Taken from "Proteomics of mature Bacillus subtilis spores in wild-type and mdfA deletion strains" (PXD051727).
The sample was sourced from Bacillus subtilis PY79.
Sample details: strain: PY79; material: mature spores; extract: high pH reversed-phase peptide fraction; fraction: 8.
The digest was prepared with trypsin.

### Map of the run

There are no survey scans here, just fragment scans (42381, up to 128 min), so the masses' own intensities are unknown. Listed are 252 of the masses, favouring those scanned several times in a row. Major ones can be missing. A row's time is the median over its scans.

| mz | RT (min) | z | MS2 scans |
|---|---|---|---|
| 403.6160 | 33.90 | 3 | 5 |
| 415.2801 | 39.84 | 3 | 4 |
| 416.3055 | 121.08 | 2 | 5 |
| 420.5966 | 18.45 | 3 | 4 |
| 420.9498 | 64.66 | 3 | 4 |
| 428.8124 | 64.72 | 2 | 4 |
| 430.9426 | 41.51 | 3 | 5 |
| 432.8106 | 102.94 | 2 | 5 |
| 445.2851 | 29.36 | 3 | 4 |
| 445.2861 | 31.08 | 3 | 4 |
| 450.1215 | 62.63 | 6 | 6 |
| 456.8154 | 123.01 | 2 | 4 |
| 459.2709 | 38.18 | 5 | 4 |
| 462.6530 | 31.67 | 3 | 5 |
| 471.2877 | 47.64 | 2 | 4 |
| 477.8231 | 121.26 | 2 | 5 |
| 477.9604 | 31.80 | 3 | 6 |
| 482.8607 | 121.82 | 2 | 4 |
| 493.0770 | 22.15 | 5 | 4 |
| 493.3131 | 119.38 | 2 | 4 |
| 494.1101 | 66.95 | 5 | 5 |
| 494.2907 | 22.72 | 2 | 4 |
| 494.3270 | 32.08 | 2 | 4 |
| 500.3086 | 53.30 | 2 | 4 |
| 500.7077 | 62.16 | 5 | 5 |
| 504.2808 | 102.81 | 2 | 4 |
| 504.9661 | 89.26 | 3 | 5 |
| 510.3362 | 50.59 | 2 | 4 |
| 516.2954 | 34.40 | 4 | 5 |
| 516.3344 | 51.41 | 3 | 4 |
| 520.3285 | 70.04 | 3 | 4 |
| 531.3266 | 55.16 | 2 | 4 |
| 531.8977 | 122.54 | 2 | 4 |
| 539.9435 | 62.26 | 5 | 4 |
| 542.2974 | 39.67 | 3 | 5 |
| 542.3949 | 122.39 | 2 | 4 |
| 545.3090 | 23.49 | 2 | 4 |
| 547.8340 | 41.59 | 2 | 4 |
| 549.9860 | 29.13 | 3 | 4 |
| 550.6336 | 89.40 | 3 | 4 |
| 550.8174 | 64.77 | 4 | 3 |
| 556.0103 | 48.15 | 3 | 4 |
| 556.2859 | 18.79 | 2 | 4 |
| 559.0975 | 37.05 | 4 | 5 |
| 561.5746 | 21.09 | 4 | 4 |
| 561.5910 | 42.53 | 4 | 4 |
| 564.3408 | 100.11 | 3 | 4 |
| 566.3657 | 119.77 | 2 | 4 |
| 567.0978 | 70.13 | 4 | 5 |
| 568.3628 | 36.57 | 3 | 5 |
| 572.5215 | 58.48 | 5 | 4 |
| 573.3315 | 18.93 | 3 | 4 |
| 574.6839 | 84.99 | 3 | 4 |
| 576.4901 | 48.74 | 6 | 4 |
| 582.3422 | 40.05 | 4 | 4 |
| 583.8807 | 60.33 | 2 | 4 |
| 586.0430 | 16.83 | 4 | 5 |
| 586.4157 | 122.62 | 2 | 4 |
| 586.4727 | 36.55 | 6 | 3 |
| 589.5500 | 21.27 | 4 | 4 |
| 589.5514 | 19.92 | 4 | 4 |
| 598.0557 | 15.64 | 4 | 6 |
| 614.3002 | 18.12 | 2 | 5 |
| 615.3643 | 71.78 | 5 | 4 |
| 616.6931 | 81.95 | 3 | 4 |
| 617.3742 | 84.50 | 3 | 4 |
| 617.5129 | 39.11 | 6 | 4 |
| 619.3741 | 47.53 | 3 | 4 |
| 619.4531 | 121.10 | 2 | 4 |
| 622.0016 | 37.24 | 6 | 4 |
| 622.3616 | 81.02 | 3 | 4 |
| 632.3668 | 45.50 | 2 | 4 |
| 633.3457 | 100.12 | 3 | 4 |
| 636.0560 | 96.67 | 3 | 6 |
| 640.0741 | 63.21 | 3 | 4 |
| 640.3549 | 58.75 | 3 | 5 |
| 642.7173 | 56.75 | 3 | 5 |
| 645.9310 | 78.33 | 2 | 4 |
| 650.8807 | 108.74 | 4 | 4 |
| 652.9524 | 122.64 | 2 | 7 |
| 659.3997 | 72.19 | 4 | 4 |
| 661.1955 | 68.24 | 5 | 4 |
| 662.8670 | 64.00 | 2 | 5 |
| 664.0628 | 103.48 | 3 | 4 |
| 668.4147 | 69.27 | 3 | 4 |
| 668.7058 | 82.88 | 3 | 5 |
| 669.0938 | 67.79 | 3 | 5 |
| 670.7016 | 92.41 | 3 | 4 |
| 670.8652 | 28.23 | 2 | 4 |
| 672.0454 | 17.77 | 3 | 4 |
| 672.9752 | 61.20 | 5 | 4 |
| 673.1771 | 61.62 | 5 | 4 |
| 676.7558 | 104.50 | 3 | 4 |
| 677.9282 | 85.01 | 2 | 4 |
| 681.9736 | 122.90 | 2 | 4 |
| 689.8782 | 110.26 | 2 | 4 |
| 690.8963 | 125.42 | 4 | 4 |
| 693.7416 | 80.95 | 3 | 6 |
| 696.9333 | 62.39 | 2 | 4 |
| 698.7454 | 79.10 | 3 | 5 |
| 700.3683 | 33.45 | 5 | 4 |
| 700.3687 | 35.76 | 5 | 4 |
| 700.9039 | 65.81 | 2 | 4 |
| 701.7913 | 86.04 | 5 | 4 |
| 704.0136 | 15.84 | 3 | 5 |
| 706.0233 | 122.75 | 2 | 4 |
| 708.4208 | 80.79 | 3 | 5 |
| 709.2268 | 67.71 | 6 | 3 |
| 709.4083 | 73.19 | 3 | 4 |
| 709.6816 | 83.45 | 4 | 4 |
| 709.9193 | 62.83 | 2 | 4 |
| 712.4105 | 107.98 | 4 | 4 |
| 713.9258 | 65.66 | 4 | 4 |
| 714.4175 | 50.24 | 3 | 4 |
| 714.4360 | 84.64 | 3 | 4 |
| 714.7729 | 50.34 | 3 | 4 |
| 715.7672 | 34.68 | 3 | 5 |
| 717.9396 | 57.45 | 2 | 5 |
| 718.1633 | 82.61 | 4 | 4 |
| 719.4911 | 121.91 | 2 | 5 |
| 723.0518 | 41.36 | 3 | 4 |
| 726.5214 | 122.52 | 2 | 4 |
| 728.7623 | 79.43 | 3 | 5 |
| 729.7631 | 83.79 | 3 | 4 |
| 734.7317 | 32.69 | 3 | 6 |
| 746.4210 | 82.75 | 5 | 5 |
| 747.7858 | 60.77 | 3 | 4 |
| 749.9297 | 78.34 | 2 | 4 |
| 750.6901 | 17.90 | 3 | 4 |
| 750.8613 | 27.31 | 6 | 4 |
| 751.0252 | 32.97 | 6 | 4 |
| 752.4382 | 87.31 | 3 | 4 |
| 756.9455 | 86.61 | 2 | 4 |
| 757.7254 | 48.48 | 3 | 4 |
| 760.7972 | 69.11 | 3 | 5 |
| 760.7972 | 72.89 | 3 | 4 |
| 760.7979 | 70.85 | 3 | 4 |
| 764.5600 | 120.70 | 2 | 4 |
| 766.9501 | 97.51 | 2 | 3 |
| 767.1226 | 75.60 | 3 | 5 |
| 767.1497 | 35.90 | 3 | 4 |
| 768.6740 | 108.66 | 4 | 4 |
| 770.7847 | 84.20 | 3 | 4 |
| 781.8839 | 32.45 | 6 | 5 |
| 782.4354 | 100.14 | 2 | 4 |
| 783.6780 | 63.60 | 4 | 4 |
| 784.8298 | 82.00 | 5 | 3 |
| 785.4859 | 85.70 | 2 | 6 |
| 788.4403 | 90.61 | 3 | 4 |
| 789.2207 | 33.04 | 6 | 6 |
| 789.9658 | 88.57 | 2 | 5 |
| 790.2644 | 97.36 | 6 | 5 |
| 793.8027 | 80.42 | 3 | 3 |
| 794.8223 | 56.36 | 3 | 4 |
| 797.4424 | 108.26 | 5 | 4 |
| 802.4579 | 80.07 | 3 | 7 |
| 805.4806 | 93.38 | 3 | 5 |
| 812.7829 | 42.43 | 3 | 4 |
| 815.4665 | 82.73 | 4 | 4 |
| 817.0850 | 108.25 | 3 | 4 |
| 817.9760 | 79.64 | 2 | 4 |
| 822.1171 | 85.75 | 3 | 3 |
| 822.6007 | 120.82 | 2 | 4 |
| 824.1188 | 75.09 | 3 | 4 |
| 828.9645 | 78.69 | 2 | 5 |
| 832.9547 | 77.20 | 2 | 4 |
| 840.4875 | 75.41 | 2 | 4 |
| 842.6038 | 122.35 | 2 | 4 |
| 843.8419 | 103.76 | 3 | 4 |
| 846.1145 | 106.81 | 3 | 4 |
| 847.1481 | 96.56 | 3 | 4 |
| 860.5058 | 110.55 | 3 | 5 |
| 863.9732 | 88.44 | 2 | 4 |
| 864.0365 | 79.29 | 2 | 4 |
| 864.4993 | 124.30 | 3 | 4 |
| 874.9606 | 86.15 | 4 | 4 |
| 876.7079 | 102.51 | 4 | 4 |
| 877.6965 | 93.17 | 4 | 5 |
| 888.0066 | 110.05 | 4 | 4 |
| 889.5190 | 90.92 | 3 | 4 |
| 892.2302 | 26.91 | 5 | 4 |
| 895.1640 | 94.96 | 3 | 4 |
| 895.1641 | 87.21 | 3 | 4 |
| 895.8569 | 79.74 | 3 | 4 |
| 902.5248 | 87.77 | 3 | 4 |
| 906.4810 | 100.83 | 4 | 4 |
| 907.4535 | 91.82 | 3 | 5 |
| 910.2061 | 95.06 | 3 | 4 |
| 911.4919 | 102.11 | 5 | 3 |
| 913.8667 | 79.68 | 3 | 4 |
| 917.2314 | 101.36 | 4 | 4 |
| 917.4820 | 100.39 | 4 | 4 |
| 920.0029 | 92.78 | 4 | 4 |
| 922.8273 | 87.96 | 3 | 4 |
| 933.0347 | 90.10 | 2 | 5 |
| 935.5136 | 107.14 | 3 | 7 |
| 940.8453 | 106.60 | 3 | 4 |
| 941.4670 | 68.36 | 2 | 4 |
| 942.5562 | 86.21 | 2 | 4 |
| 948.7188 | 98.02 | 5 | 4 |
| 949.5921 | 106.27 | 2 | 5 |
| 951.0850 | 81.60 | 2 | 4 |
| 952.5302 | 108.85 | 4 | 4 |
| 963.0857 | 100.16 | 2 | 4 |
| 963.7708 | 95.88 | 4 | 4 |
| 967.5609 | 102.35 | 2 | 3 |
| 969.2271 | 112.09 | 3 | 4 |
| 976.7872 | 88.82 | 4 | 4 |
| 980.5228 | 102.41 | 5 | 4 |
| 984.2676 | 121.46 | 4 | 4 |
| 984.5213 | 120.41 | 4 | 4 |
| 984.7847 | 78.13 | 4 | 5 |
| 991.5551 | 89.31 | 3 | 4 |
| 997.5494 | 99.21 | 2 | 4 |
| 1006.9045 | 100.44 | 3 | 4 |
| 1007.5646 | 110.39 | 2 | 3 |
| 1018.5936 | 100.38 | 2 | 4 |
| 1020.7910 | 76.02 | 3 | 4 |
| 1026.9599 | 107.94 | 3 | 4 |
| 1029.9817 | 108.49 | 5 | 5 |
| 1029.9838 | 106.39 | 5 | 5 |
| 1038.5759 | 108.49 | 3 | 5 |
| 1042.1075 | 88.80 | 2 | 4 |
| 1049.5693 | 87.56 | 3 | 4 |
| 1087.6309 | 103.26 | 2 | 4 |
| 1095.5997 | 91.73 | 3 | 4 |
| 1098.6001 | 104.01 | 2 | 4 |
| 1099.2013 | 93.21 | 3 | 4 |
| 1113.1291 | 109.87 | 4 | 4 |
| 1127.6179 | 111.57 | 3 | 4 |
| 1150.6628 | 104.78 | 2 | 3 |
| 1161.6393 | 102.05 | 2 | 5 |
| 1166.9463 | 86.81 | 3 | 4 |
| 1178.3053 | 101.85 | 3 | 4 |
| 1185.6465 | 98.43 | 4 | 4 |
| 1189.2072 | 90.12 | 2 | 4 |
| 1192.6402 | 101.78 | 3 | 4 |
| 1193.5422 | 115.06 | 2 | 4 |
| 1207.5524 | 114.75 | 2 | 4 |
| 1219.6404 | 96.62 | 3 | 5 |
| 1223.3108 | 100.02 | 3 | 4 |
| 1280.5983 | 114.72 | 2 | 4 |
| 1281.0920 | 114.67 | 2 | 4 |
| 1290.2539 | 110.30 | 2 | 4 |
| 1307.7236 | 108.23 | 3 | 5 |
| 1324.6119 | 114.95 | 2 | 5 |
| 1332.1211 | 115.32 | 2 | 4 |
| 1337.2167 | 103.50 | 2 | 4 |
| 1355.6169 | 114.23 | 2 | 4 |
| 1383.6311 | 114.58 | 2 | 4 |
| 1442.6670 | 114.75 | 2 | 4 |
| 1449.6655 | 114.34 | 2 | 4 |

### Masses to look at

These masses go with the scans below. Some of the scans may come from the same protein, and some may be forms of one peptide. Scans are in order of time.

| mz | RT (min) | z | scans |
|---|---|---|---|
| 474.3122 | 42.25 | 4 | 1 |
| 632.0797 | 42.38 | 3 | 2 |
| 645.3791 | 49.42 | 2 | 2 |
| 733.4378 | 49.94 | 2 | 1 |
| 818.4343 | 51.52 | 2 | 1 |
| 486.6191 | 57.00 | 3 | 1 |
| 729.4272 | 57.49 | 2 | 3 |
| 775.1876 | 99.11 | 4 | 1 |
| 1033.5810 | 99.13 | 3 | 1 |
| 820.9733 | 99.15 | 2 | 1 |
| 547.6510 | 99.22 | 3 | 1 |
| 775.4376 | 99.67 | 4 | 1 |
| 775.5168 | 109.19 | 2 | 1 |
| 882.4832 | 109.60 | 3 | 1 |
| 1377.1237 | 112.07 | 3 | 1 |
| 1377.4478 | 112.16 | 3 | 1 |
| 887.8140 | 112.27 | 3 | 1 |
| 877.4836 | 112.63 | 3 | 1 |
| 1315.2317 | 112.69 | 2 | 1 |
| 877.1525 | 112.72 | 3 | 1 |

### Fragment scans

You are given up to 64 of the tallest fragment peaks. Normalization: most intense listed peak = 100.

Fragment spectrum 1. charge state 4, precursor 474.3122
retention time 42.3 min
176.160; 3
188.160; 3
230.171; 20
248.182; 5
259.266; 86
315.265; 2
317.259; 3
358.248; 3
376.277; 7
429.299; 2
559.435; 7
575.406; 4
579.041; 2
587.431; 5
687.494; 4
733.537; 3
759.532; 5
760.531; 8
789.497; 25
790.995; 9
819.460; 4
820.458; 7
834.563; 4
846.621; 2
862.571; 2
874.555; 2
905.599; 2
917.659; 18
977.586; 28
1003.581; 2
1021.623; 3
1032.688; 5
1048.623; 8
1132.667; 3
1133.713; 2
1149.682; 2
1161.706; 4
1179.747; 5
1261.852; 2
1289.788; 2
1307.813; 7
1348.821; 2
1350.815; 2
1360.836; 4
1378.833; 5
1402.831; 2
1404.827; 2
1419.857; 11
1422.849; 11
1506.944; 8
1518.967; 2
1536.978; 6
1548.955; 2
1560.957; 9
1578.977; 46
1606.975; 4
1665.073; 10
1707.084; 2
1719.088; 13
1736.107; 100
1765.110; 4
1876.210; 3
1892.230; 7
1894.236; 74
Best candidate: (tmt)-K(tmt)QFDAIK(tmt)K(tmt)
Confidence: 99%
Protein: Pyruvate dehydrogenase E1 component subunit alpha (pdhA, P21881)
Fragment assignments: 230.17: intact tag, 358.25: b2^2+, 376.28: y1, 559.44: a1, 587.43: b1, 687.49: a2, 733.54: y2, 834.56: a3, 846.62: y3, 917.66: y4, 977.59: b4, 1032.69: y5, 1048.62: b5, 1133.71: a6, 1161.71: b6, 1179.75: y6, 1307.81: y7, 1518.97: b7, 1894.24: parent

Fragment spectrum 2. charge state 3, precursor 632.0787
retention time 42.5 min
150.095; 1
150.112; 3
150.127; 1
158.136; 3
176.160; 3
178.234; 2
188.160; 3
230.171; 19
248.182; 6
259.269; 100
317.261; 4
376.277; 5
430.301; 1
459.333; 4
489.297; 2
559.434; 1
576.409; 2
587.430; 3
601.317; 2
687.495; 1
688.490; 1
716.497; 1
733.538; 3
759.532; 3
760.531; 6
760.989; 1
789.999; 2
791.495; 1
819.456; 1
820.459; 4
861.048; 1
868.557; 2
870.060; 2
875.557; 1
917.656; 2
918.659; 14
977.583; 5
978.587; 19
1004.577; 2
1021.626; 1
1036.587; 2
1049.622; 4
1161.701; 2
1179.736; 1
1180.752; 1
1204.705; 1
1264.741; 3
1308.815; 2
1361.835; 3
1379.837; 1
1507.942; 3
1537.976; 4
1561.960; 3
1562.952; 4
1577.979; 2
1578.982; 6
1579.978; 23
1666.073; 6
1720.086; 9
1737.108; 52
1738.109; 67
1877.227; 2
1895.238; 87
The same neutral mass as scan 1, in a different charge state and at about the same time. Recurring here: scan 1's b1, b4, b6, y1, y2 and y4.
Best candidate: (tmt)-K(tmt)QFDAIK(tmt)K(tmt)
Confidence: 90%
Protein: Pyruvate dehydrogenase E1 component subunit alpha (pdhA, P21881)
Fragment assignments: 230.17: intact tag, 376.28: y1, 459.33: y4^2+, 489.30: b4^2+, 559.43: a1, 587.43: b1, 687.50: a2, 733.54: y2, 917.66: y4, 977.58: b4, 1161.70: b6

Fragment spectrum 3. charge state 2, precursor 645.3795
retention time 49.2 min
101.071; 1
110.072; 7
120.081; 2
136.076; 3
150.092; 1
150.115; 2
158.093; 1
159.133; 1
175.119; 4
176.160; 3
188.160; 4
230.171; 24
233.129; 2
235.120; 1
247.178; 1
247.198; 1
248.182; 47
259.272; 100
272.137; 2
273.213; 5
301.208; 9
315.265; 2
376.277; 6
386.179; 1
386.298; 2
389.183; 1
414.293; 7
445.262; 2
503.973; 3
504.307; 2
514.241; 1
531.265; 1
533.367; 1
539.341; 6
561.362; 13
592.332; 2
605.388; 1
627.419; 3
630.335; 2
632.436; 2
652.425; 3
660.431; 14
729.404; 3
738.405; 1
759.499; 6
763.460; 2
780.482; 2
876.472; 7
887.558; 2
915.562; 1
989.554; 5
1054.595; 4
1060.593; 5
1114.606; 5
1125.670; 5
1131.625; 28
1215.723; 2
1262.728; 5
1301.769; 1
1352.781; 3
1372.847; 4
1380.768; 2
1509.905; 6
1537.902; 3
Best candidate: (tmt)-AIFVVQNNR
Confidence: 99%
Protein: Pyruvate dehydrogenase E1 component subunit alpha (pdhA, P21881)
Fragment assignments: 101.07: imm(Q), 120.08: imm(F), 158.09: y1-NH3, 175.12: y1, 230.17: intact tag, 272.14: y2-NH3, 273.21: a1, 301.21: b1, 386.18: y3-NH3, 386.30: a2, 414.29: b2, 514.24: y4-NH3, 531.27: y4, 533.37: a3, 561.36: b3, 630.34: y5, 632.44: a4, 660.43: b4, 729.40: y6, 759.50: b5, 876.47: y7, 887.56: b6, 989.55: y8

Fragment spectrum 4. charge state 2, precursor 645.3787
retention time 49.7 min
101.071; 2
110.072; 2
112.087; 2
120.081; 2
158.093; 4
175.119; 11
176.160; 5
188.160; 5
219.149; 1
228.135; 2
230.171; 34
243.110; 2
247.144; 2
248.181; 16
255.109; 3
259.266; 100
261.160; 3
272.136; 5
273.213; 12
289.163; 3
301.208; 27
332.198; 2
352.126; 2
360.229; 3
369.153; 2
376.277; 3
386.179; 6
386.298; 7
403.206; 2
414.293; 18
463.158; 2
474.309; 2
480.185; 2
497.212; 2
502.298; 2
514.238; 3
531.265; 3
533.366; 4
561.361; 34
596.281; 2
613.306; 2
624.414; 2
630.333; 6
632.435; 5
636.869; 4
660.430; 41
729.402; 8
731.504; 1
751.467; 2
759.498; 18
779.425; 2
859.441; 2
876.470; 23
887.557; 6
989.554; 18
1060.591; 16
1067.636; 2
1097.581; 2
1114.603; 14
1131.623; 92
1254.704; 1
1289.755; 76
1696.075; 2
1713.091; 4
Same precursor as scan 3. The peaks in common include that scan's b5, b6, y1, y4, y5, y6, y7 and y8.
Best candidate: (tmt)-AIFVVQNNR
Confidence: 99%
Protein: Pyruvate dehydrogenase E1 component subunit alpha (pdhA, P21881)
Fragment assignments: 101.07: imm(Q), 112.09: imm(R-NH3), 120.08: imm(F), 158.09: y1-NH3, 175.12: y1, 230.17: intact tag, 272.14: y2-NH3, 273.21: a1, 289.16: y2, 301.21: b1, 360.23: IFV internal, 386.18: y3-NH3, 386.30: a2, 403.21: y3, 414.29: b2, 514.24: y4-NH3, 531.27: y4, 533.37: a3, 561.36: b3, 613.31: y5-NH3, 630.33: y5, 632.44: a4, 636.87: parent-NH3^2+, 660.43: b4, 729.40: y6, 731.50: a5, 759.50: b5, 859.44: y7-NH3, 876.47: y7, 887.56: b6, 989.55: y8, 1289.76: parent

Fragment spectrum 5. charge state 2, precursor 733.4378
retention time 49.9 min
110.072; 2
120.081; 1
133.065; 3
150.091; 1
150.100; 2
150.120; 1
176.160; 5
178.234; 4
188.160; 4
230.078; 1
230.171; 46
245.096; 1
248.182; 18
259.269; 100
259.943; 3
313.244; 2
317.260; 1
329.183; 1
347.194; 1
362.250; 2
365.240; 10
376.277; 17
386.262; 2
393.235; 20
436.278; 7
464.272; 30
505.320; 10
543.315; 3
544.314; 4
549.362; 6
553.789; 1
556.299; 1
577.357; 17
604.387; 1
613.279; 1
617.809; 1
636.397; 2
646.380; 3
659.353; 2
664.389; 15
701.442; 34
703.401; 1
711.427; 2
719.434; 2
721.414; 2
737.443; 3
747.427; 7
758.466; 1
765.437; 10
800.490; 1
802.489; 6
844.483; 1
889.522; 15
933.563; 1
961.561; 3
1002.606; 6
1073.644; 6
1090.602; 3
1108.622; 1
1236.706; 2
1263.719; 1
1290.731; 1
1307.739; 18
Best candidate: (tmt)-YAISTPVEK(tmt)
Confidence: 99%
Protein: Pyruvate dehydrogenase E1 component subunit alpha (pdhA, P21881)
Fragment assignments: 230.17: intact tag, 365.24: a1, 376.28: y1, 393.24: b1, 436.28: a2, 464.27: b2, 505.32: y2, 549.36: a3, 577.36: b3, 604.39: y3, 636.40: a4, 646.38: b4-H2O, 664.39: b4, 701.44: y4, 737.44: a5, 747.43: b5-H2O, 765.44: b5, 802.49: y5, 844.48: b6-H2O, 889.52: y6, 933.56: a7, 961.56: b7, 1002.61: y7, 1073.64: y8, 1090.60: b8

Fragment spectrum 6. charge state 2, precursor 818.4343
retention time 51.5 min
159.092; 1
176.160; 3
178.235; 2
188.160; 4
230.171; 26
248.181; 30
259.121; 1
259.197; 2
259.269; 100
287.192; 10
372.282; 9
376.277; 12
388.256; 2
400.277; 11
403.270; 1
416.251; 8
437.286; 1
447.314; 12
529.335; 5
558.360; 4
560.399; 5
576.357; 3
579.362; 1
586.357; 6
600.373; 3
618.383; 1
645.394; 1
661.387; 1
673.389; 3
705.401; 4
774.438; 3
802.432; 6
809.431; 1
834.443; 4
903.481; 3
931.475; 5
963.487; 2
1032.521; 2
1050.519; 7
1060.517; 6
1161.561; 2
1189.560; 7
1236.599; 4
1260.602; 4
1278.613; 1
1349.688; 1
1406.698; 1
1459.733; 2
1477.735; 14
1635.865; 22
Best candidate: (tmt)-GLWSEEEEAK(tmt)
Confidence: 99%
Protein: Pyruvate dehydrogenase E1 component subunit alpha (pdhA, P21881)
Fragment assignments: 159.09: imm(W), 230.17: intact tag, 259.20: a1, 287.19: b1, 372.28: a2, 376.28: y1, 400.28: b2, 447.31: y2, 558.36: a3, 576.36: y3, 586.36: b3, 645.39: a4, 673.39: b4, 705.40: y4, 774.44: a5, 802.43: b5, 809.43: parent-H2O^2+, 834.44: y5, 903.48: a6, 931.48: b6, 963.49: y6, 1032.52: a7, 1050.52: y7, 1060.52: b7, 1161.56: a8, 1189.56: b8, 1236.60: y8, 1260.60: b9, 1349.69: y9, 1635.87: parent

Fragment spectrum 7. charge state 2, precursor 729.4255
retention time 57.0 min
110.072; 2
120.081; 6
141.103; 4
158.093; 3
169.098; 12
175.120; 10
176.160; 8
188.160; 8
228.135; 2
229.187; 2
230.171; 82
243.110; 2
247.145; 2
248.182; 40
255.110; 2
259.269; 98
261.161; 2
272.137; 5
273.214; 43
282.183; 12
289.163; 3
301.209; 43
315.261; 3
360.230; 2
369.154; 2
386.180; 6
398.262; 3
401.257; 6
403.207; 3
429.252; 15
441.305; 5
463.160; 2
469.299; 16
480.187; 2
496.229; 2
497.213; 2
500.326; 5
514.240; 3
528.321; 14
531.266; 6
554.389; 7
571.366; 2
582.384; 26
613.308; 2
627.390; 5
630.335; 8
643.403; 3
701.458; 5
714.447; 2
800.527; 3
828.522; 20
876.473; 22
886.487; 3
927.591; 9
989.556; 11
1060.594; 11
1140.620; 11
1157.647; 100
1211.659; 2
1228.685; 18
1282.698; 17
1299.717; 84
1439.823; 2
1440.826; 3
Compared with scan 3, this peptide measures about 168.09 Da heavier. Recurring here: scan 3's b1, y1, y4, y5, y7 and y8. Shifted by that mass: scan 3's b2 to 582.38 (b4 here), b4 to 828.52 (b6 here), b5 to 927.59 (b7 here).
Best candidate: (tmt)-APAIFVVQNNR
Confidence: 99%
Protein: Pyruvate dehydrogenase E1 component subunit alpha (pdhA, P21881)
Fragment assignments: 120.08: imm(F), 141.10: PA-CO internal, 158.09: y1-NH3, 169.10: PA internal, 175.12: y1, 228.14: VQ internal, 230.17: intact tag, 243.11: QN internal, 247.15: FV internal, 261.16: IF internal, 272.14: y2-NH3, 273.21: a1, 282.18: PAI internal, 289.16: y2, 301.21: b1, 360.23: IFV internal, 386.18: y3-NH3, 398.26: b2, 403.21: y3, 429.25: PAIF internal, 441.31: a3, 469.30: b3, 514.24: y4-NH3, 528.32: PAIFV internal, 531.27: y4, 554.39: a4, 582.38: b4, 613.31: y5-NH3, 627.39: PAIFVV internal, 630.34: y5, 800.53: a6, 828.52: b6, 876.47: y7, 927.59: b7, 989.56: y8, 1060.59: y9, 1140.62: y10-NH3, 1157.65: y10

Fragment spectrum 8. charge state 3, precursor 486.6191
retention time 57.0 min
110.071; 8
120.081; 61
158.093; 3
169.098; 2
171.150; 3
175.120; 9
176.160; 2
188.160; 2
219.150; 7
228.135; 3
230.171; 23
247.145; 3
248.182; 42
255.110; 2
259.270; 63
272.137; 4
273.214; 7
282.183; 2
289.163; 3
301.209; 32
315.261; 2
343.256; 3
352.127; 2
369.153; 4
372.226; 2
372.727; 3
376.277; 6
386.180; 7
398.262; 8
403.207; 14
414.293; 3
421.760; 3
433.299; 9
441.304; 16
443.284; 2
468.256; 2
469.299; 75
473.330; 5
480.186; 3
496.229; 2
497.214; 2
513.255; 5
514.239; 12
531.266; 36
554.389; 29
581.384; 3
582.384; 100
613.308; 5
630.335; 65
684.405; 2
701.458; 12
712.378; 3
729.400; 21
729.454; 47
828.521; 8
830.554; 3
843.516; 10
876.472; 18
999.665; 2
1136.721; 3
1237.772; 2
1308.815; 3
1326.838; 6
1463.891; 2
The same neutral mass as scan 7, in a different charge state and at about the same time. Recurring here: that scan's b4, b6, y1, y2, y3, y4, y5 and y7.
Best candidate: (tmt)-APAIFVVQNNR
Confidence: 99%
Protein: Pyruvate dehydrogenase E1 component subunit alpha (pdhA, P21881)
Fragment assignments: 120.08: imm(F), 158.09: y1-NH3, 169.10: PA internal, 175.12: y1, 219.15: FV-CO internal, 228.14: VQ internal, 230.17: intact tag, 247.15: FV internal, 272.14: y2-NH3, 273.21: a1, 282.18: PAI internal, 289.16: y2, 301.21: b1, 386.18: y3-NH3, 398.26: b2, 403.21: y3, 441.30: a3, 469.30: b3, 513.26: y4-H2O, 514.24: y4-NH3, 531.27: y4, 554.39: a4, 582.38: b4, 613.31: y5-NH3, 630.34: y5, 701.46: a5, 712.38: y6-NH3, 729.40: y6, 729.45: b5, 828.52: b6, 876.47: y7

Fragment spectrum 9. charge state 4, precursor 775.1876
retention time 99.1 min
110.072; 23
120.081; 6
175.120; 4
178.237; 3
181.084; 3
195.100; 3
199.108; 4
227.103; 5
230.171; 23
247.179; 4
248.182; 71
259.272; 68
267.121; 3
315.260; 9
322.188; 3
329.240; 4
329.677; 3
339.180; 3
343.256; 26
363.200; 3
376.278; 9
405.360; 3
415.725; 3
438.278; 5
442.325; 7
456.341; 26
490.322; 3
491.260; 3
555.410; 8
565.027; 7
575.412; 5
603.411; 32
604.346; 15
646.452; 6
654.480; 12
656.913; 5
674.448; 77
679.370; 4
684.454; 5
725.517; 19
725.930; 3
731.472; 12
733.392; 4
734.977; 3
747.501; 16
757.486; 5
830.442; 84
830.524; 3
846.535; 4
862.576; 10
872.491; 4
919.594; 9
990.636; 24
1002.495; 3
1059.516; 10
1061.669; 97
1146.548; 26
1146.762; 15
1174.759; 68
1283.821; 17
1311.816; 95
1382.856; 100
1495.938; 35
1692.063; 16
Best candidate: (tmt)-VLIVAHGAAIHALLTEISGGDPELQSTR
Confidence: 99%
Protein: Uncharacterized phosphatase PhoE (phoE, O07617)
Fragment assignments: 110.07: imm(H), 175.12: y1, 199.11: PE-CO internal, 227.10: PE internal, 230.17: intact tag, 322.19: AIH internal, 329.24: b1, 363.20: y3, 415.73: y7^2+, 442.33: b2, 491.26: y4, 555.41: b3, 604.35: y5, 654.48: b4, 725.52: b5, 733.39: y6, 830.44: y7, 846.54: b15-H2O^2+, 862.58: b6, 919.59: b7, 990.64: b8, 1002.50: y9, 1059.52: y10, 1061.67: b9, 1146.55: y11, 1146.76: a10, 1174.76: b10, 1283.82: a11, 1311.82: b11, 1382.86: b12, 1495.94: b13, 1692.06: b15-H2O

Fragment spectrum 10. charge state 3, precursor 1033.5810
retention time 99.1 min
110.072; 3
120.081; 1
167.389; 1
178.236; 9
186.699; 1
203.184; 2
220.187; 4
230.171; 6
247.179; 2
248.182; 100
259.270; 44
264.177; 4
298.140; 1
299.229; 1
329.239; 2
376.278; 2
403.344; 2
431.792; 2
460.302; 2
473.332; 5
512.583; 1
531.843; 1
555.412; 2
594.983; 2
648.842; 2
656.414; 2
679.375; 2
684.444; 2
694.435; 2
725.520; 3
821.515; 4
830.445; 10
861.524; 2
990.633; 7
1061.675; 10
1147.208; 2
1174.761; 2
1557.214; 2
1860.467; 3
Best candidate: (tmt)-VLIVAHGAAIHALLTEISGGDPELQSTR selected as M+1
Confidence: 90%
Protein: Uncharacterized phosphatase PhoE (phoE, O07617)
Fragment assignments: 110.07: imm(H), 230.17: intact tag, 329.24: b1, 431.79: b6^2+, 460.30: b7^2+, 555.41: b3, 656.41: b11^2+, 725.52: b5, 830.45: y7, 990.63: b8, 1061.68: b9, 1174.76: b10

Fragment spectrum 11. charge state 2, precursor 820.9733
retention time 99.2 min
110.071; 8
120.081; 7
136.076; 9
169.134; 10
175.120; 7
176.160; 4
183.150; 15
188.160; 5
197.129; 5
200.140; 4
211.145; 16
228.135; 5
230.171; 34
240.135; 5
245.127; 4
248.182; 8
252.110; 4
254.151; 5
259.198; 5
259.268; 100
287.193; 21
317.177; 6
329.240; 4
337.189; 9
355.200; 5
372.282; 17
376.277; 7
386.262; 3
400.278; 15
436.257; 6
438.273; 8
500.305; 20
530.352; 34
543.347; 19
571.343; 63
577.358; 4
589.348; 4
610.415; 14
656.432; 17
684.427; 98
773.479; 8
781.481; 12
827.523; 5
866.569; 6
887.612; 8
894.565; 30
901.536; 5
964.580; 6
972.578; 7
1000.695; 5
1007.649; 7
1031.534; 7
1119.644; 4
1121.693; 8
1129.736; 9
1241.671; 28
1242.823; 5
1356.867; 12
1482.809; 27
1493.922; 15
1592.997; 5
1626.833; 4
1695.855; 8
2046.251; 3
Best candidate: (tmt)-GLPLYQAFLFSR
Confidence: 99%
Protein: Pyruvate dehydrogenase E1 component subunit alpha (pdhA, P21881)
Fragment assignments: 120.08: imm(F), 136.08: imm(Y), 175.12: y1, 230.17: intact tag, 245.13: y2-NH3, 259.20: a1, 287.19: b1, 372.28: a2, 400.28: b2, 610.42: b4, 773.48: b5, 901.54: b6, 972.58: b7, 1031.53: y8, 1119.64: b8, 1241.67: y10

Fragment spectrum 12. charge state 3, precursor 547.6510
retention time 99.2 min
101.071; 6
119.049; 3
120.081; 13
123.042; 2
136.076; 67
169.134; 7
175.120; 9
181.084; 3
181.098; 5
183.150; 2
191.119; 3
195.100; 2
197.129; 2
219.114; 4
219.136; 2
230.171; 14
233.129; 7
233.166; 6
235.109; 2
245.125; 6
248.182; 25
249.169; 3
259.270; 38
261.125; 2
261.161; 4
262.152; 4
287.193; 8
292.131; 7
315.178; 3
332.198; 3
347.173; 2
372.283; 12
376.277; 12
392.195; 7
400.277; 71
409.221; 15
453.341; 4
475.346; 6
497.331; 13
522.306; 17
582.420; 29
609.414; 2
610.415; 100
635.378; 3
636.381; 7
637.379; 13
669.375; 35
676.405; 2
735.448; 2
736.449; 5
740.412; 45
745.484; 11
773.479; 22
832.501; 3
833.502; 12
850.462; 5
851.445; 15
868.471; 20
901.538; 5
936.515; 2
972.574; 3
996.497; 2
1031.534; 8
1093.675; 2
Same neutral mass as scan 11, in a different charge state and at about the same time. Shared peaks include scan 11's b1, b2, b4, b5, b6, b7, y1 and y8.
Best candidate: (tmt)-GLPLYQAFLFSR
Confidence: 99%
Protein: Pyruvate dehydrogenase E1 component subunit alpha (pdhA, P21881)
Fragment assignments: 101.07: imm(Q), 120.08: imm(F), 136.08: imm(Y), 175.12: y1, 191.12: AF-CO internal, 219.11: AF internal, 230.17: intact tag, 233.17: FL-CO internal, 235.11: FS internal, 245.13: y2-NH3, 261.16: FL internal, 262.15: y2, 287.19: b1, 292.13: YQ internal, 332.20: AFL internal, 347.17: QAF internal, 372.28: a2, 392.20: y3-NH3, 400.28: b2, 409.22: y3, 497.33: b3, 522.31: y4, 582.42: a4, 610.42: b4, 669.38: y5, 740.41: y6, 745.48: a5, 773.48: b5, 850.46: y7-H2O, 851.45: y7-NH3, 868.47: y7, 901.54: b6, 972.57: b7, 1031.53: y8

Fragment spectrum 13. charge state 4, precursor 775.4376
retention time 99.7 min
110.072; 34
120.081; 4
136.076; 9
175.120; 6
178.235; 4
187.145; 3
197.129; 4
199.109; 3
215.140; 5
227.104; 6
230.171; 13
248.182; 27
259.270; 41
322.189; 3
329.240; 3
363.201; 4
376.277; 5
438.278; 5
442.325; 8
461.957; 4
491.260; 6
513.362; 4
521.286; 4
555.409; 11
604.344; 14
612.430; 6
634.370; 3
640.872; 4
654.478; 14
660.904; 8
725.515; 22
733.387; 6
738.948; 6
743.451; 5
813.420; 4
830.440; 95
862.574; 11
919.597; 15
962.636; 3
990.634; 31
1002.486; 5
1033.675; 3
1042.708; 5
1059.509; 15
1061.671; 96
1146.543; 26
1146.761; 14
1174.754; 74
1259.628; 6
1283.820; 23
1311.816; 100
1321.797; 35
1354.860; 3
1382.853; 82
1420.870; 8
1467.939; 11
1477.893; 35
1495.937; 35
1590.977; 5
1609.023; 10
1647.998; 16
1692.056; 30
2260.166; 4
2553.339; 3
Best candidate: (tmt)-VLIVAHGAAIHALLTEISGGDPELQSTR selected as M+1
Confidence: 99%
Protein: Uncharacterized phosphatase PhoE (phoE, O07617)
Fragment assignments: 110.07: imm(H), 175.12: y1, 187.15: LT-CO internal, 197.13: LT-H2O internal, 199.11: PE-CO internal, 215.14: LT internal, 227.10: PE internal, 230.17: intact tag, 322.19: AIH internal, 329.24: b1, 363.20: y3, 442.33: b2, 491.26: y4, 555.41: b3, 604.34: y5, 654.48: b4, 725.52: b5, 733.39: y6, 813.42: y7-NH3, 830.44: y7, 862.57: b6, 919.60: b7, 962.64: a8, 990.63: b8, 1002.49: y9, 1033.68: a9, 1059.51: y10, 1061.67: b9, 1146.54: y11, 1146.76: a10, 1174.75: b10, 1259.63: y12, 1283.82: a11, 1311.82: b11, 1354.86: a12, 1382.85: b12, 1467.94: a13, 1495.94: b13, 1609.02: b14, 1692.06: b15-H2O

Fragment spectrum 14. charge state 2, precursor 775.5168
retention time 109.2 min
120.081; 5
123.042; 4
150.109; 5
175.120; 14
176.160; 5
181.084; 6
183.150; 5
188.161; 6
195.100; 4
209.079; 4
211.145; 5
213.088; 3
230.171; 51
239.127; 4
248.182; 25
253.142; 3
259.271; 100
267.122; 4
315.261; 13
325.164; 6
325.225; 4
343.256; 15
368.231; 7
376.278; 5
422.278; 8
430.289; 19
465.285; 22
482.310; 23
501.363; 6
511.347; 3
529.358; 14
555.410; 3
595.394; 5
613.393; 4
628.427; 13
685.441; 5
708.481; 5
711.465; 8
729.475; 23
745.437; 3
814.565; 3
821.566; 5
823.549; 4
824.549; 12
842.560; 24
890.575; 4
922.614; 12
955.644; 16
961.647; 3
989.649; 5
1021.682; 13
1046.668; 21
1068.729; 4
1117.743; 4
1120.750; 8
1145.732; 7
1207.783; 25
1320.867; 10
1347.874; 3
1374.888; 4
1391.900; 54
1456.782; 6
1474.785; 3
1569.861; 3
Best candidate: (tmt)-LSVVTLIIPPLR
Confidence: 99%
Protein: Transcriptional activator RocR (rocR, P38022)
Fragment assignments: 175.12: y1, 183.15: IP-CO internal, 211.15: IP internal, 230.17: intact tag, 315.26: a1, 343.26: b1, 368.23: y3-NH3, 430.29: b2, 465.29: y4-NH3, 482.31: y4, 501.36: a3, 511.35: y9^2+, 529.36: b3, 595.39: y5, 628.43: b4, 708.48: y6, 711.47: b5-H2O, 729.48: b5, 814.57: a6, 821.57: y7, 824.55: b6-H2O, 842.56: b6, 922.61: y8, 955.64: b7, 1021.68: y9, 1068.73: b8, 1120.75: y10, 1207.78: y11

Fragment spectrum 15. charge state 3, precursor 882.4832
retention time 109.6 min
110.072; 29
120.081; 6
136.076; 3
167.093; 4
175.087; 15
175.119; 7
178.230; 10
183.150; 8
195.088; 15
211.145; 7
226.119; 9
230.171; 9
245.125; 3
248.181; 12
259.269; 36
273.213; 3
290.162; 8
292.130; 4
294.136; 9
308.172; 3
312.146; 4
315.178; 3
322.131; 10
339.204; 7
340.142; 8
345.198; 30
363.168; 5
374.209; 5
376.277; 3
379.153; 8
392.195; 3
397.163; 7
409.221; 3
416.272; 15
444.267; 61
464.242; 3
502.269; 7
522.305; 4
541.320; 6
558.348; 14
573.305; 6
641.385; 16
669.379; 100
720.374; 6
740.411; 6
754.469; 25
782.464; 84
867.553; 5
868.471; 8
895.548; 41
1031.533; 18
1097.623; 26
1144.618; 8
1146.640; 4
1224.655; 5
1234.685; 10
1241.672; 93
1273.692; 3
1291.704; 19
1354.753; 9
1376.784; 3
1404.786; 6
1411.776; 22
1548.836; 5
Relative to scan 11, the neutral mass is about 1004.50 Da heavier. The peaks in common include that scan's y1, y8 and y10. Moved by the same mass: that scan's b1 to 1291.70 (b9 here), b2 to 1404.79 (b10 here).
Best candidate: (tmt)-DVPQLIW(ox)HGLPLYQAFLFSR
Confidence: 90%
Protein: Pyruvate dehydrogenase E1 component subunit alpha (pdhA, P21881)
Fragment assignments: 110.07: imm(H), 120.08: imm(F), 136.08: imm(Y), 167.09: HG-CO internal, 175.12: y1, 183.15: LP-CO internal, 195.09: HG internal, 211.15: LP internal, 226.12: PQ internal, 230.17: intact tag, 245.13: y2-NH3, 292.13: YQ internal, 308.17: HGL internal, 312.15: W(ox)H-CO internal, 339.20: PQL internal, 340.14: W(ox)H internal, 345.20: b1, 363.17: YQA internal, 374.21: PLY internal, 392.20: y3-NH3, 397.16: W(ox)HG internal, 409.22: y3, 416.27: a2, 444.27: b2, 502.27: PLYQ internal, 522.31: y4, 541.32: b3, 573.31: PLYQA internal, 641.39: a4, 669.38: b4, 720.37: PLYQAF internal, 740.41: y6, 754.47: a5, 782.46: b5, 867.55: a6, 868.47: y7, 895.55: b6, 1031.53: y8, 1097.62: b7, 1144.62: y9, 1224.66: y10-NH3, 1234.69: b8, 1241.67: y10, 1273.69: b9-H2O, 1291.70: b9, 1354.75: y11, 1404.79: b10, 1411.78: y12, 1548.84: y13

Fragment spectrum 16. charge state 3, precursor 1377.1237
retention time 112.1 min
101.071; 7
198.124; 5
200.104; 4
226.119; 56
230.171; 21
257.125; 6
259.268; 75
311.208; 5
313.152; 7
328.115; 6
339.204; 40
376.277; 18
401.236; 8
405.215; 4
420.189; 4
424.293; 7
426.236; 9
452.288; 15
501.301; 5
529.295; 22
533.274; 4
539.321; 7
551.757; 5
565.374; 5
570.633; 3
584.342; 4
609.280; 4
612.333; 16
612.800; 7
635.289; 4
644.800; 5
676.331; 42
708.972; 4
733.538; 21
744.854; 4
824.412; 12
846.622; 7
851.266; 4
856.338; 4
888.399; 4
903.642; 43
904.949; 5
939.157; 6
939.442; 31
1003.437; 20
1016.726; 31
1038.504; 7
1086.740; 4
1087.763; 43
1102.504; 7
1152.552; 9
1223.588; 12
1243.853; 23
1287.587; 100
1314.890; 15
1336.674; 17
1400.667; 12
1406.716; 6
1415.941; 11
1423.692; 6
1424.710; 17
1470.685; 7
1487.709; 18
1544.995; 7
Best candidate: (tmt)-GNQM(ox)PDDVNALSPQIIIGAQYIQTAGVALGLK(tmt)K(tmt) selected as M+2
Confidence: 40%
Next best: (tmt)-GNQM(ox)PDDVNALSPQIIIGAQYIQTAGVALGIK(tmt)K(tmt) selected as M+2, 40%; (tmt)-GNQM(ox)PDDVNALSPQIIIGAQYIQ(deam)TAGVALGLK(tmt)K(tmt) selected as M+1, 5%
Protein: Pyruvate dehydrogenase E1 component subunit alpha (pdhA, P21881)
Fragment assignments (top candidate): 101.07: imm(Q), 198.12: PQ-CO internal, 200.10: AQ internal, 226.12: PQ internal, 230.17: intact tag, 257.13: GAQ internal, 313.15: SPQ internal, 328.12: PDD internal, 339.20: PQI internal, 376.28: y1, 401.24: b2, 405.22: QYI internal, 420.19: GAQY internal, 426.24: LSPQ internal, 452.29: PQII internal, 501.30: a3, 529.30: b3, 533.27: QYIQ internal, 565.37: PQIII internal, 612.33: b4-CH4SO, 676.33: b4, 733.54: y2, 824.41: b6-CH4SO, 846.62: y3, 903.64: y4, 939.44: b7-CH4SO, 1003.44: b7, 1016.73: y5, 1038.50: b8-CH4SO, 1087.76: y6, 1102.50: b8, 1152.55: b9-CH4SO, 1223.59: b10-CH4SO, 1243.85: y8, 1287.59: b10, 1314.89: y9, 1336.67: b11-CH4SO, 1400.67: b11, 1415.94: y10, 1470.69: b12-NH3, 1487.71: b12

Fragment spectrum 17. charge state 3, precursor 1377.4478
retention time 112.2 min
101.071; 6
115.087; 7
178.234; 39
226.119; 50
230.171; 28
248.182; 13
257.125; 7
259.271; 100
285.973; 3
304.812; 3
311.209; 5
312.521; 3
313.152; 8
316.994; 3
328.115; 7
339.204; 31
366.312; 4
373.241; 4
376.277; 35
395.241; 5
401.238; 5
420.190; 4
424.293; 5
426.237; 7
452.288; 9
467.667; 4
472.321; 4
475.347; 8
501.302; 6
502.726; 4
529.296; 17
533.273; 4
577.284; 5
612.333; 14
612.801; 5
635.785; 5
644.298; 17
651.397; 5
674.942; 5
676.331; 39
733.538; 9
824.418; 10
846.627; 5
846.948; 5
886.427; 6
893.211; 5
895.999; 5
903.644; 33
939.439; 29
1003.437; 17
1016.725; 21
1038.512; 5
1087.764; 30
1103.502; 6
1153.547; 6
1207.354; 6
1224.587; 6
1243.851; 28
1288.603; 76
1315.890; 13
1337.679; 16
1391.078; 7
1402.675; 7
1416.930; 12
Best candidate: (tmt)-GNQM(ox)PDDVNALSPQIIIGAQYIQTAGVALGLK(tmt)K(tmt) selected as M+3
Confidence: 45%
Next best: (tmt)-GNQM(ox)PDDVNALSPQIIIGAQYIQTAGVALGIK(tmt)K(tmt) selected as M+3, 45%
Protein: Pyruvate dehydrogenase E1 component subunit alpha (pdhA, P21881)
Fragment assignments (top candidate): 101.07: imm(Q), 230.17: intact tag, 257.13: GAQ internal, 313.15: SPQ internal, 328.12: PDD internal, 339.20: PQI internal, 373.24: a2, 376.28: y1, 401.24: b2, 420.19: GAQY internal, 426.24: LSPQ internal, 452.29: PQII internal, 501.30: a3, 529.30: b3, 533.27: QYIQ internal, 612.33: b4-CH4SO, 676.33: b4, 733.54: y2, 824.42: b6-CH4SO, 846.63: y3, 903.64: y4, 939.44: b7-CH4SO, 1003.44: b7, 1016.73: y5, 1038.51: b8-CH4SO, 1087.76: y6, 1243.85: y8

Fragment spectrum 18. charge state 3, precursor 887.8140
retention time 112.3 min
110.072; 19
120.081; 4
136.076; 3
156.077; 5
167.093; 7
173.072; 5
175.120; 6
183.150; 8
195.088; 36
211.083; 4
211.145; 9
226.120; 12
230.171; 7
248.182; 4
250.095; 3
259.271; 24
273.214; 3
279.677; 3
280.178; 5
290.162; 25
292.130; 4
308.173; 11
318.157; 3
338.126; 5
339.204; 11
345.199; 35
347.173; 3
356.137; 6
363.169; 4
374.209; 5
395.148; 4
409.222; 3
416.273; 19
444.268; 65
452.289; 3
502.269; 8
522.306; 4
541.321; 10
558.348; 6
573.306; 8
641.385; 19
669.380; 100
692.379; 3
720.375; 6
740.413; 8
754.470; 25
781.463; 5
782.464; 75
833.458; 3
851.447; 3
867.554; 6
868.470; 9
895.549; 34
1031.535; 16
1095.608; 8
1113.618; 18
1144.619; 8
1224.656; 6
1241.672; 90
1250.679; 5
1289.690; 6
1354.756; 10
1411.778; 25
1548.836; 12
Compared with scan 15, the neutral mass is about 15.99 Da heavier. The peaks in common include that scan's y6, y7, y8, y9, y10, y11, y12 and y13. Moved by the same mass: scan 15's b7 to 1113.62, b8 to 1250.68.
Best candidate: (tmt)-DVPQLIW(diox)HGLPLYQAFLFSR
Confidence: 90%
Protein: Pyruvate dehydrogenase E1 component subunit alpha (pdhA, P21881)
Fragment assignments: 110.07: imm(H), 120.08: imm(F), 136.08: imm(Y), 167.09: HG-CO internal, 175.12: y1, 183.15: LP-CO internal, 195.09: HG internal, 211.15: LP internal, 226.12: PQ internal, 230.17: intact tag, 292.13: YQ internal, 308.17: HGL internal, 339.20: PQL internal, 345.20: b1, 347.17: QAF internal, 356.14: W(diox)H internal, 363.17: YQA internal, 374.21: PLY internal, 409.22: y3, 416.27: a2, 444.27: b2, 452.29: PQLI internal, 502.27: PLYQ internal, 522.31: y4, 541.32: b3, 573.31: QLIW(diox) internal, 641.39: a4, 669.38: b4, 720.38: PLYQAF internal, 740.41: y6, 754.47: a5, 782.46: b5, 851.45: y7-NH3, 867.55: a6, 868.47: y7, 895.55: b6, 1031.54: y8, 1095.61: b7-H2O, 1113.62: b7, 1144.62: y9, 1224.66: y10-NH3, 1241.67: y10, 1250.68: b8, 1289.69: b9-H2O, 1354.76: y11, 1411.78: y12, 1548.84: y13

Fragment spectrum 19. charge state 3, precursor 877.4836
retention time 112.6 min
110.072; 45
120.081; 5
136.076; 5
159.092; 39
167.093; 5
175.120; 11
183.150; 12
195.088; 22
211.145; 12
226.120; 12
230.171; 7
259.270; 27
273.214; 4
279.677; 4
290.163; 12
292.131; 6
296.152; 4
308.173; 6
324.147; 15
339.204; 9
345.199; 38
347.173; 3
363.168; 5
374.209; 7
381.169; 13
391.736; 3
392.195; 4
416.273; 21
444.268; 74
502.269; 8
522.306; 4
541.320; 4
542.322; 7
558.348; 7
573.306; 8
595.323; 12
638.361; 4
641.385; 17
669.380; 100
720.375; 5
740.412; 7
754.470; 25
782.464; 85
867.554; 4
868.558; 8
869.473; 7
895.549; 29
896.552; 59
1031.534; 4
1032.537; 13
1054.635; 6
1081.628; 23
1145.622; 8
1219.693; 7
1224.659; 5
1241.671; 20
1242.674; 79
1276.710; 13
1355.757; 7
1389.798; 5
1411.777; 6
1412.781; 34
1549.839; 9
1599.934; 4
Relative to scan 15, the neutral mass is about 15.00 Da lighter. Shared peaks include that scan's b2, b3, b4, b5, b6, y1, y4 and y6.
Best candidate: (tmt)-DVPQLIWHGLPLYQ(deam)AFLFSR
Confidence: 75%
Protein: Pyruvate dehydrogenase E1 component subunit alpha (pdhA, P21881), if the peptide is right
Fragment assignments: 110.07: imm(H), 120.08: imm(F), 136.08: imm(Y), 159.09: imm(W), 167.09: HG-CO internal, 175.12: y1, 183.15: LP-CO internal, 195.09: HG internal, 211.15: LP internal, 226.12: PQ internal, 230.17: intact tag, 296.15: WH-CO internal, 308.17: HGL internal, 324.15: WH internal, 339.20: PQL internal, 345.20: b1, 374.21: PLY internal, 381.17: WHG internal, 392.20: y3-NH3, 416.27: a2, 444.27: b2, 522.31: y4, 541.32: b3, 573.31: y9^2+, 638.36: b9^2+, 641.39: a4, 669.38: b4, 740.41: y6, 754.47: a5, 782.46: b5, 867.55: a6, 895.55: b6, 1081.63: b7

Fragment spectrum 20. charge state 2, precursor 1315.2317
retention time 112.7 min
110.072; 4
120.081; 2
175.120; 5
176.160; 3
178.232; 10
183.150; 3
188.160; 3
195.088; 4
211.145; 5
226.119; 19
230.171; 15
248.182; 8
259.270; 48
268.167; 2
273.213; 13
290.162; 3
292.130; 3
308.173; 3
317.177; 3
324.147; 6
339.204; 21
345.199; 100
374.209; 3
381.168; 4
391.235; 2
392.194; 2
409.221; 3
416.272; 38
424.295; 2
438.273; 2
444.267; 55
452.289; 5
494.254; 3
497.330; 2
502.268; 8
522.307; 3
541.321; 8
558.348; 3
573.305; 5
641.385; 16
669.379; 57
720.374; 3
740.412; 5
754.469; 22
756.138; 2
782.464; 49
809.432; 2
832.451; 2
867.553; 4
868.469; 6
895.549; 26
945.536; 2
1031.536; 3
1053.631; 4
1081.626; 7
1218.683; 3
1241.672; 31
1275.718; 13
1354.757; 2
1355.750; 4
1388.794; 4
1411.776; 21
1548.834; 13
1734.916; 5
Against scan 15, the neutral mass is about 15.98 Da lighter. The peaks in common include scan 15's y4, y6, y7, y8, y10, y11, y12 and y13. Shifted by that mass: scan 15's b7 to 1081.63, b8 to 1218.68, b9 to 1275.72, b10 to 1388.79.
Best candidate: (tmt)-DVPQLIWHGLPLYQAFLFSR
Confidence: 95%
Protein: Pyruvate dehydrogenase E1 component subunit alpha (pdhA, P21881)
Fragment assignments: 110.07: imm(H), 120.08: imm(F), 175.12: y1, 183.15: LP-CO internal, 195.09: HG internal, 211.15: LP internal, 226.12: PQ internal, 230.17: intact tag, 268.17: GLP internal, 292.13: YQ internal, 308.17: HGL internal, 324.15: WH internal, 339.20: PQL internal, 345.20: b1, 374.21: PLY internal, 381.17: WHG internal, 392.19: y3-NH3, 409.22: y3, 416.27: a2, 438.27: VPQL internal, 444.27: b2, 452.29: PQLI internal, 494.25: IWHG internal, 502.27: PLYQ internal, 522.31: y4, 541.32: b3, 573.31: PLYQA internal, 641.39: a4, 669.38: b4, 720.37: PLYQAF internal, 740.41: y6, 754.47: a5, 782.46: b5, 867.55: a6, 868.47: y7, 895.55: b6, 945.54: b14^2+, 1031.54: y8, 1053.63: a7, 1081.63: b7, 1218.68: b8, 1241.67: y10, 1275.72: b9, 1354.76: y11, 1388.79: b10, 1411.78: y12, 1548.83: y13, 1734.92: y14

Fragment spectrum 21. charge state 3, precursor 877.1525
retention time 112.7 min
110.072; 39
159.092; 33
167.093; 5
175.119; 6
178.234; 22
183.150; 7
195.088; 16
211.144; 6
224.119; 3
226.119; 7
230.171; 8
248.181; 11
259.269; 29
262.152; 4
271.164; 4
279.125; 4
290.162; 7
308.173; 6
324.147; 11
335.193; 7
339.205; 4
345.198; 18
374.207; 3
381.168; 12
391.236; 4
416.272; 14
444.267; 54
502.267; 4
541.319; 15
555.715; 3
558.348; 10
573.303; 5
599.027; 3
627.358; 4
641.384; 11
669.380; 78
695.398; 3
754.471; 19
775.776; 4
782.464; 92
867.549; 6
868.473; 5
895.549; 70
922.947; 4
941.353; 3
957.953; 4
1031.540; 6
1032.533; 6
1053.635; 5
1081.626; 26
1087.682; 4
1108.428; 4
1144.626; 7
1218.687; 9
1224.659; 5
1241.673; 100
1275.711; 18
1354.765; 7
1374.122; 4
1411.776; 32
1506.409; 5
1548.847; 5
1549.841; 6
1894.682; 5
Same neutral mass as scan 20, in a different charge state and at about the same time. Recurring here: scan 20's b9, y1, y7, y8, y10, y11, y12 and y13.
Best candidate: (tmt)-DVPQLIWHGLPLYQAFLFSR
Confidence: 99%
Protein: Pyruvate dehydrogenase E1 component subunit alpha (pdhA, P21881)
Fragment assignments: 110.07: imm(H), 159.09: imm(W), 167.09: HG-CO internal, 175.12: y1, 183.15: LP-CO internal, 195.09: HG internal, 211.14: LP internal, 226.12: PQ internal, 230.17: intact tag, 262.15: y2, 308.17: HGL internal, 324.15: WH internal, 335.19: y5^2+, 339.21: PQL internal, 345.20: b1, 374.21: PLY internal, 381.17: WHG internal, 416.27: a2, 444.27: b2, 502.27: PLYQ internal, 541.32: b3, 573.30: PLYQA internal, 641.38: a4, 669.38: b4, 754.47: a5, 782.46: b5, 867.55: a6, 868.47: y7, 895.55: b6, 1031.54: y8, 1053.64: a7, 1081.63: b7, 1144.63: y9, 1218.69: b8, 1224.66: y10-NH3, 1241.67: y10, 1275.71: b9, 1354.77: y11, 1411.78: y12, 1548.85: y13, 1549.84: y13 M+1

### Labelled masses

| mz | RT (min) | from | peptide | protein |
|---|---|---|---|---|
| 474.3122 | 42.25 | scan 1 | (tmt)-K(tmt)QFDAIK(tmt)K(tmt) | pdhA |
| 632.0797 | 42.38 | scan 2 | (tmt)-K(tmt)QFDAIK(tmt)K(tmt) | pdhA |
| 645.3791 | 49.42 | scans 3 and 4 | (tmt)-AIFVVQNNR | pdhA |
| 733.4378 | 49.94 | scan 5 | (tmt)-YAISTPVEK(tmt) | pdhA |
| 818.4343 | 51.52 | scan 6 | (tmt)-GLWSEEEEAK(tmt) | pdhA |
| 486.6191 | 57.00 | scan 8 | (tmt)-APAIFVVQNNR | pdhA |
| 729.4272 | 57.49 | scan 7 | (tmt)-APAIFVVQNNR | pdhA |
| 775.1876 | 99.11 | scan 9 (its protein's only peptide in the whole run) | (tmt)-VLIVAHGAAIHALLTEISGGDPELQSTR | phoE (rests on one peptide) |
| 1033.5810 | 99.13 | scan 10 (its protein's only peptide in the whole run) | (tmt)-VLIVAHGAAIHALLTEISGGDPELQSTR selected as M+1 | phoE (rests on one peptide) |
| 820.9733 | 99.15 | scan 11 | (tmt)-GLPLYQAFLFSR | pdhA |
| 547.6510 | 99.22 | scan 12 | (tmt)-GLPLYQAFLFSR | pdhA |
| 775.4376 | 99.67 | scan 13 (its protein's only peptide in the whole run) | (tmt)-VLIVAHGAAIHALLTEISGGDPELQSTR selected as M+1 | phoE (rests on one peptide) |
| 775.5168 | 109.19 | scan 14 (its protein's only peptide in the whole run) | (tmt)-LSVVTLIIPPLR | rocR (rests on one peptide) |
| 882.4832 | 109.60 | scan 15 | (tmt)-DVPQLIW(ox)HGLPLYQAFLFSR | pdhA |
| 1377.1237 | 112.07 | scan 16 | (tmt)-GNQM(ox)PDDVNALSPQIIIGAQYIQTAGVALGLK(tmt)K(tmt) selected as M+2 (I or L uncertain) | pdhA |
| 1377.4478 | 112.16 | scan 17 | (tmt)-GNQM(ox)PDDVNALSPQIIIGAQYIQTAGVALGLK(tmt)K(tmt) selected as M+3 (I or L uncertain) | pdhA |
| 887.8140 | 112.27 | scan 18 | (tmt)-DVPQLIW(diox)HGLPLYQAFLFSR | pdhA |
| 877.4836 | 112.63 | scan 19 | (tmt)-DVPQLIWHGLPLYQ(deam)AFLFSR (uncertain) | pdhA, if the peptide is right |
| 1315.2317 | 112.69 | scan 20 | (tmt)-DVPQLIWHGLPLYQAFLFSR | pdhA |
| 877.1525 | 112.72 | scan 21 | (tmt)-DVPQLIWHGLPLYQAFLFSR | pdhA |

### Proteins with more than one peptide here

- Scans 1, 2, 3, 4, 5, 6, 7, 8, 11, 12, 15, 16, 17, 18, 20 and 21: 8 peptides of Pyruvate dehydrogenase E1 component subunit alpha (pdhA, P21881). These scans cover residues 14-21, 107-126, 131-163, 196-215 and 310-319 of its 371 residues. Scan 19 may belong here too.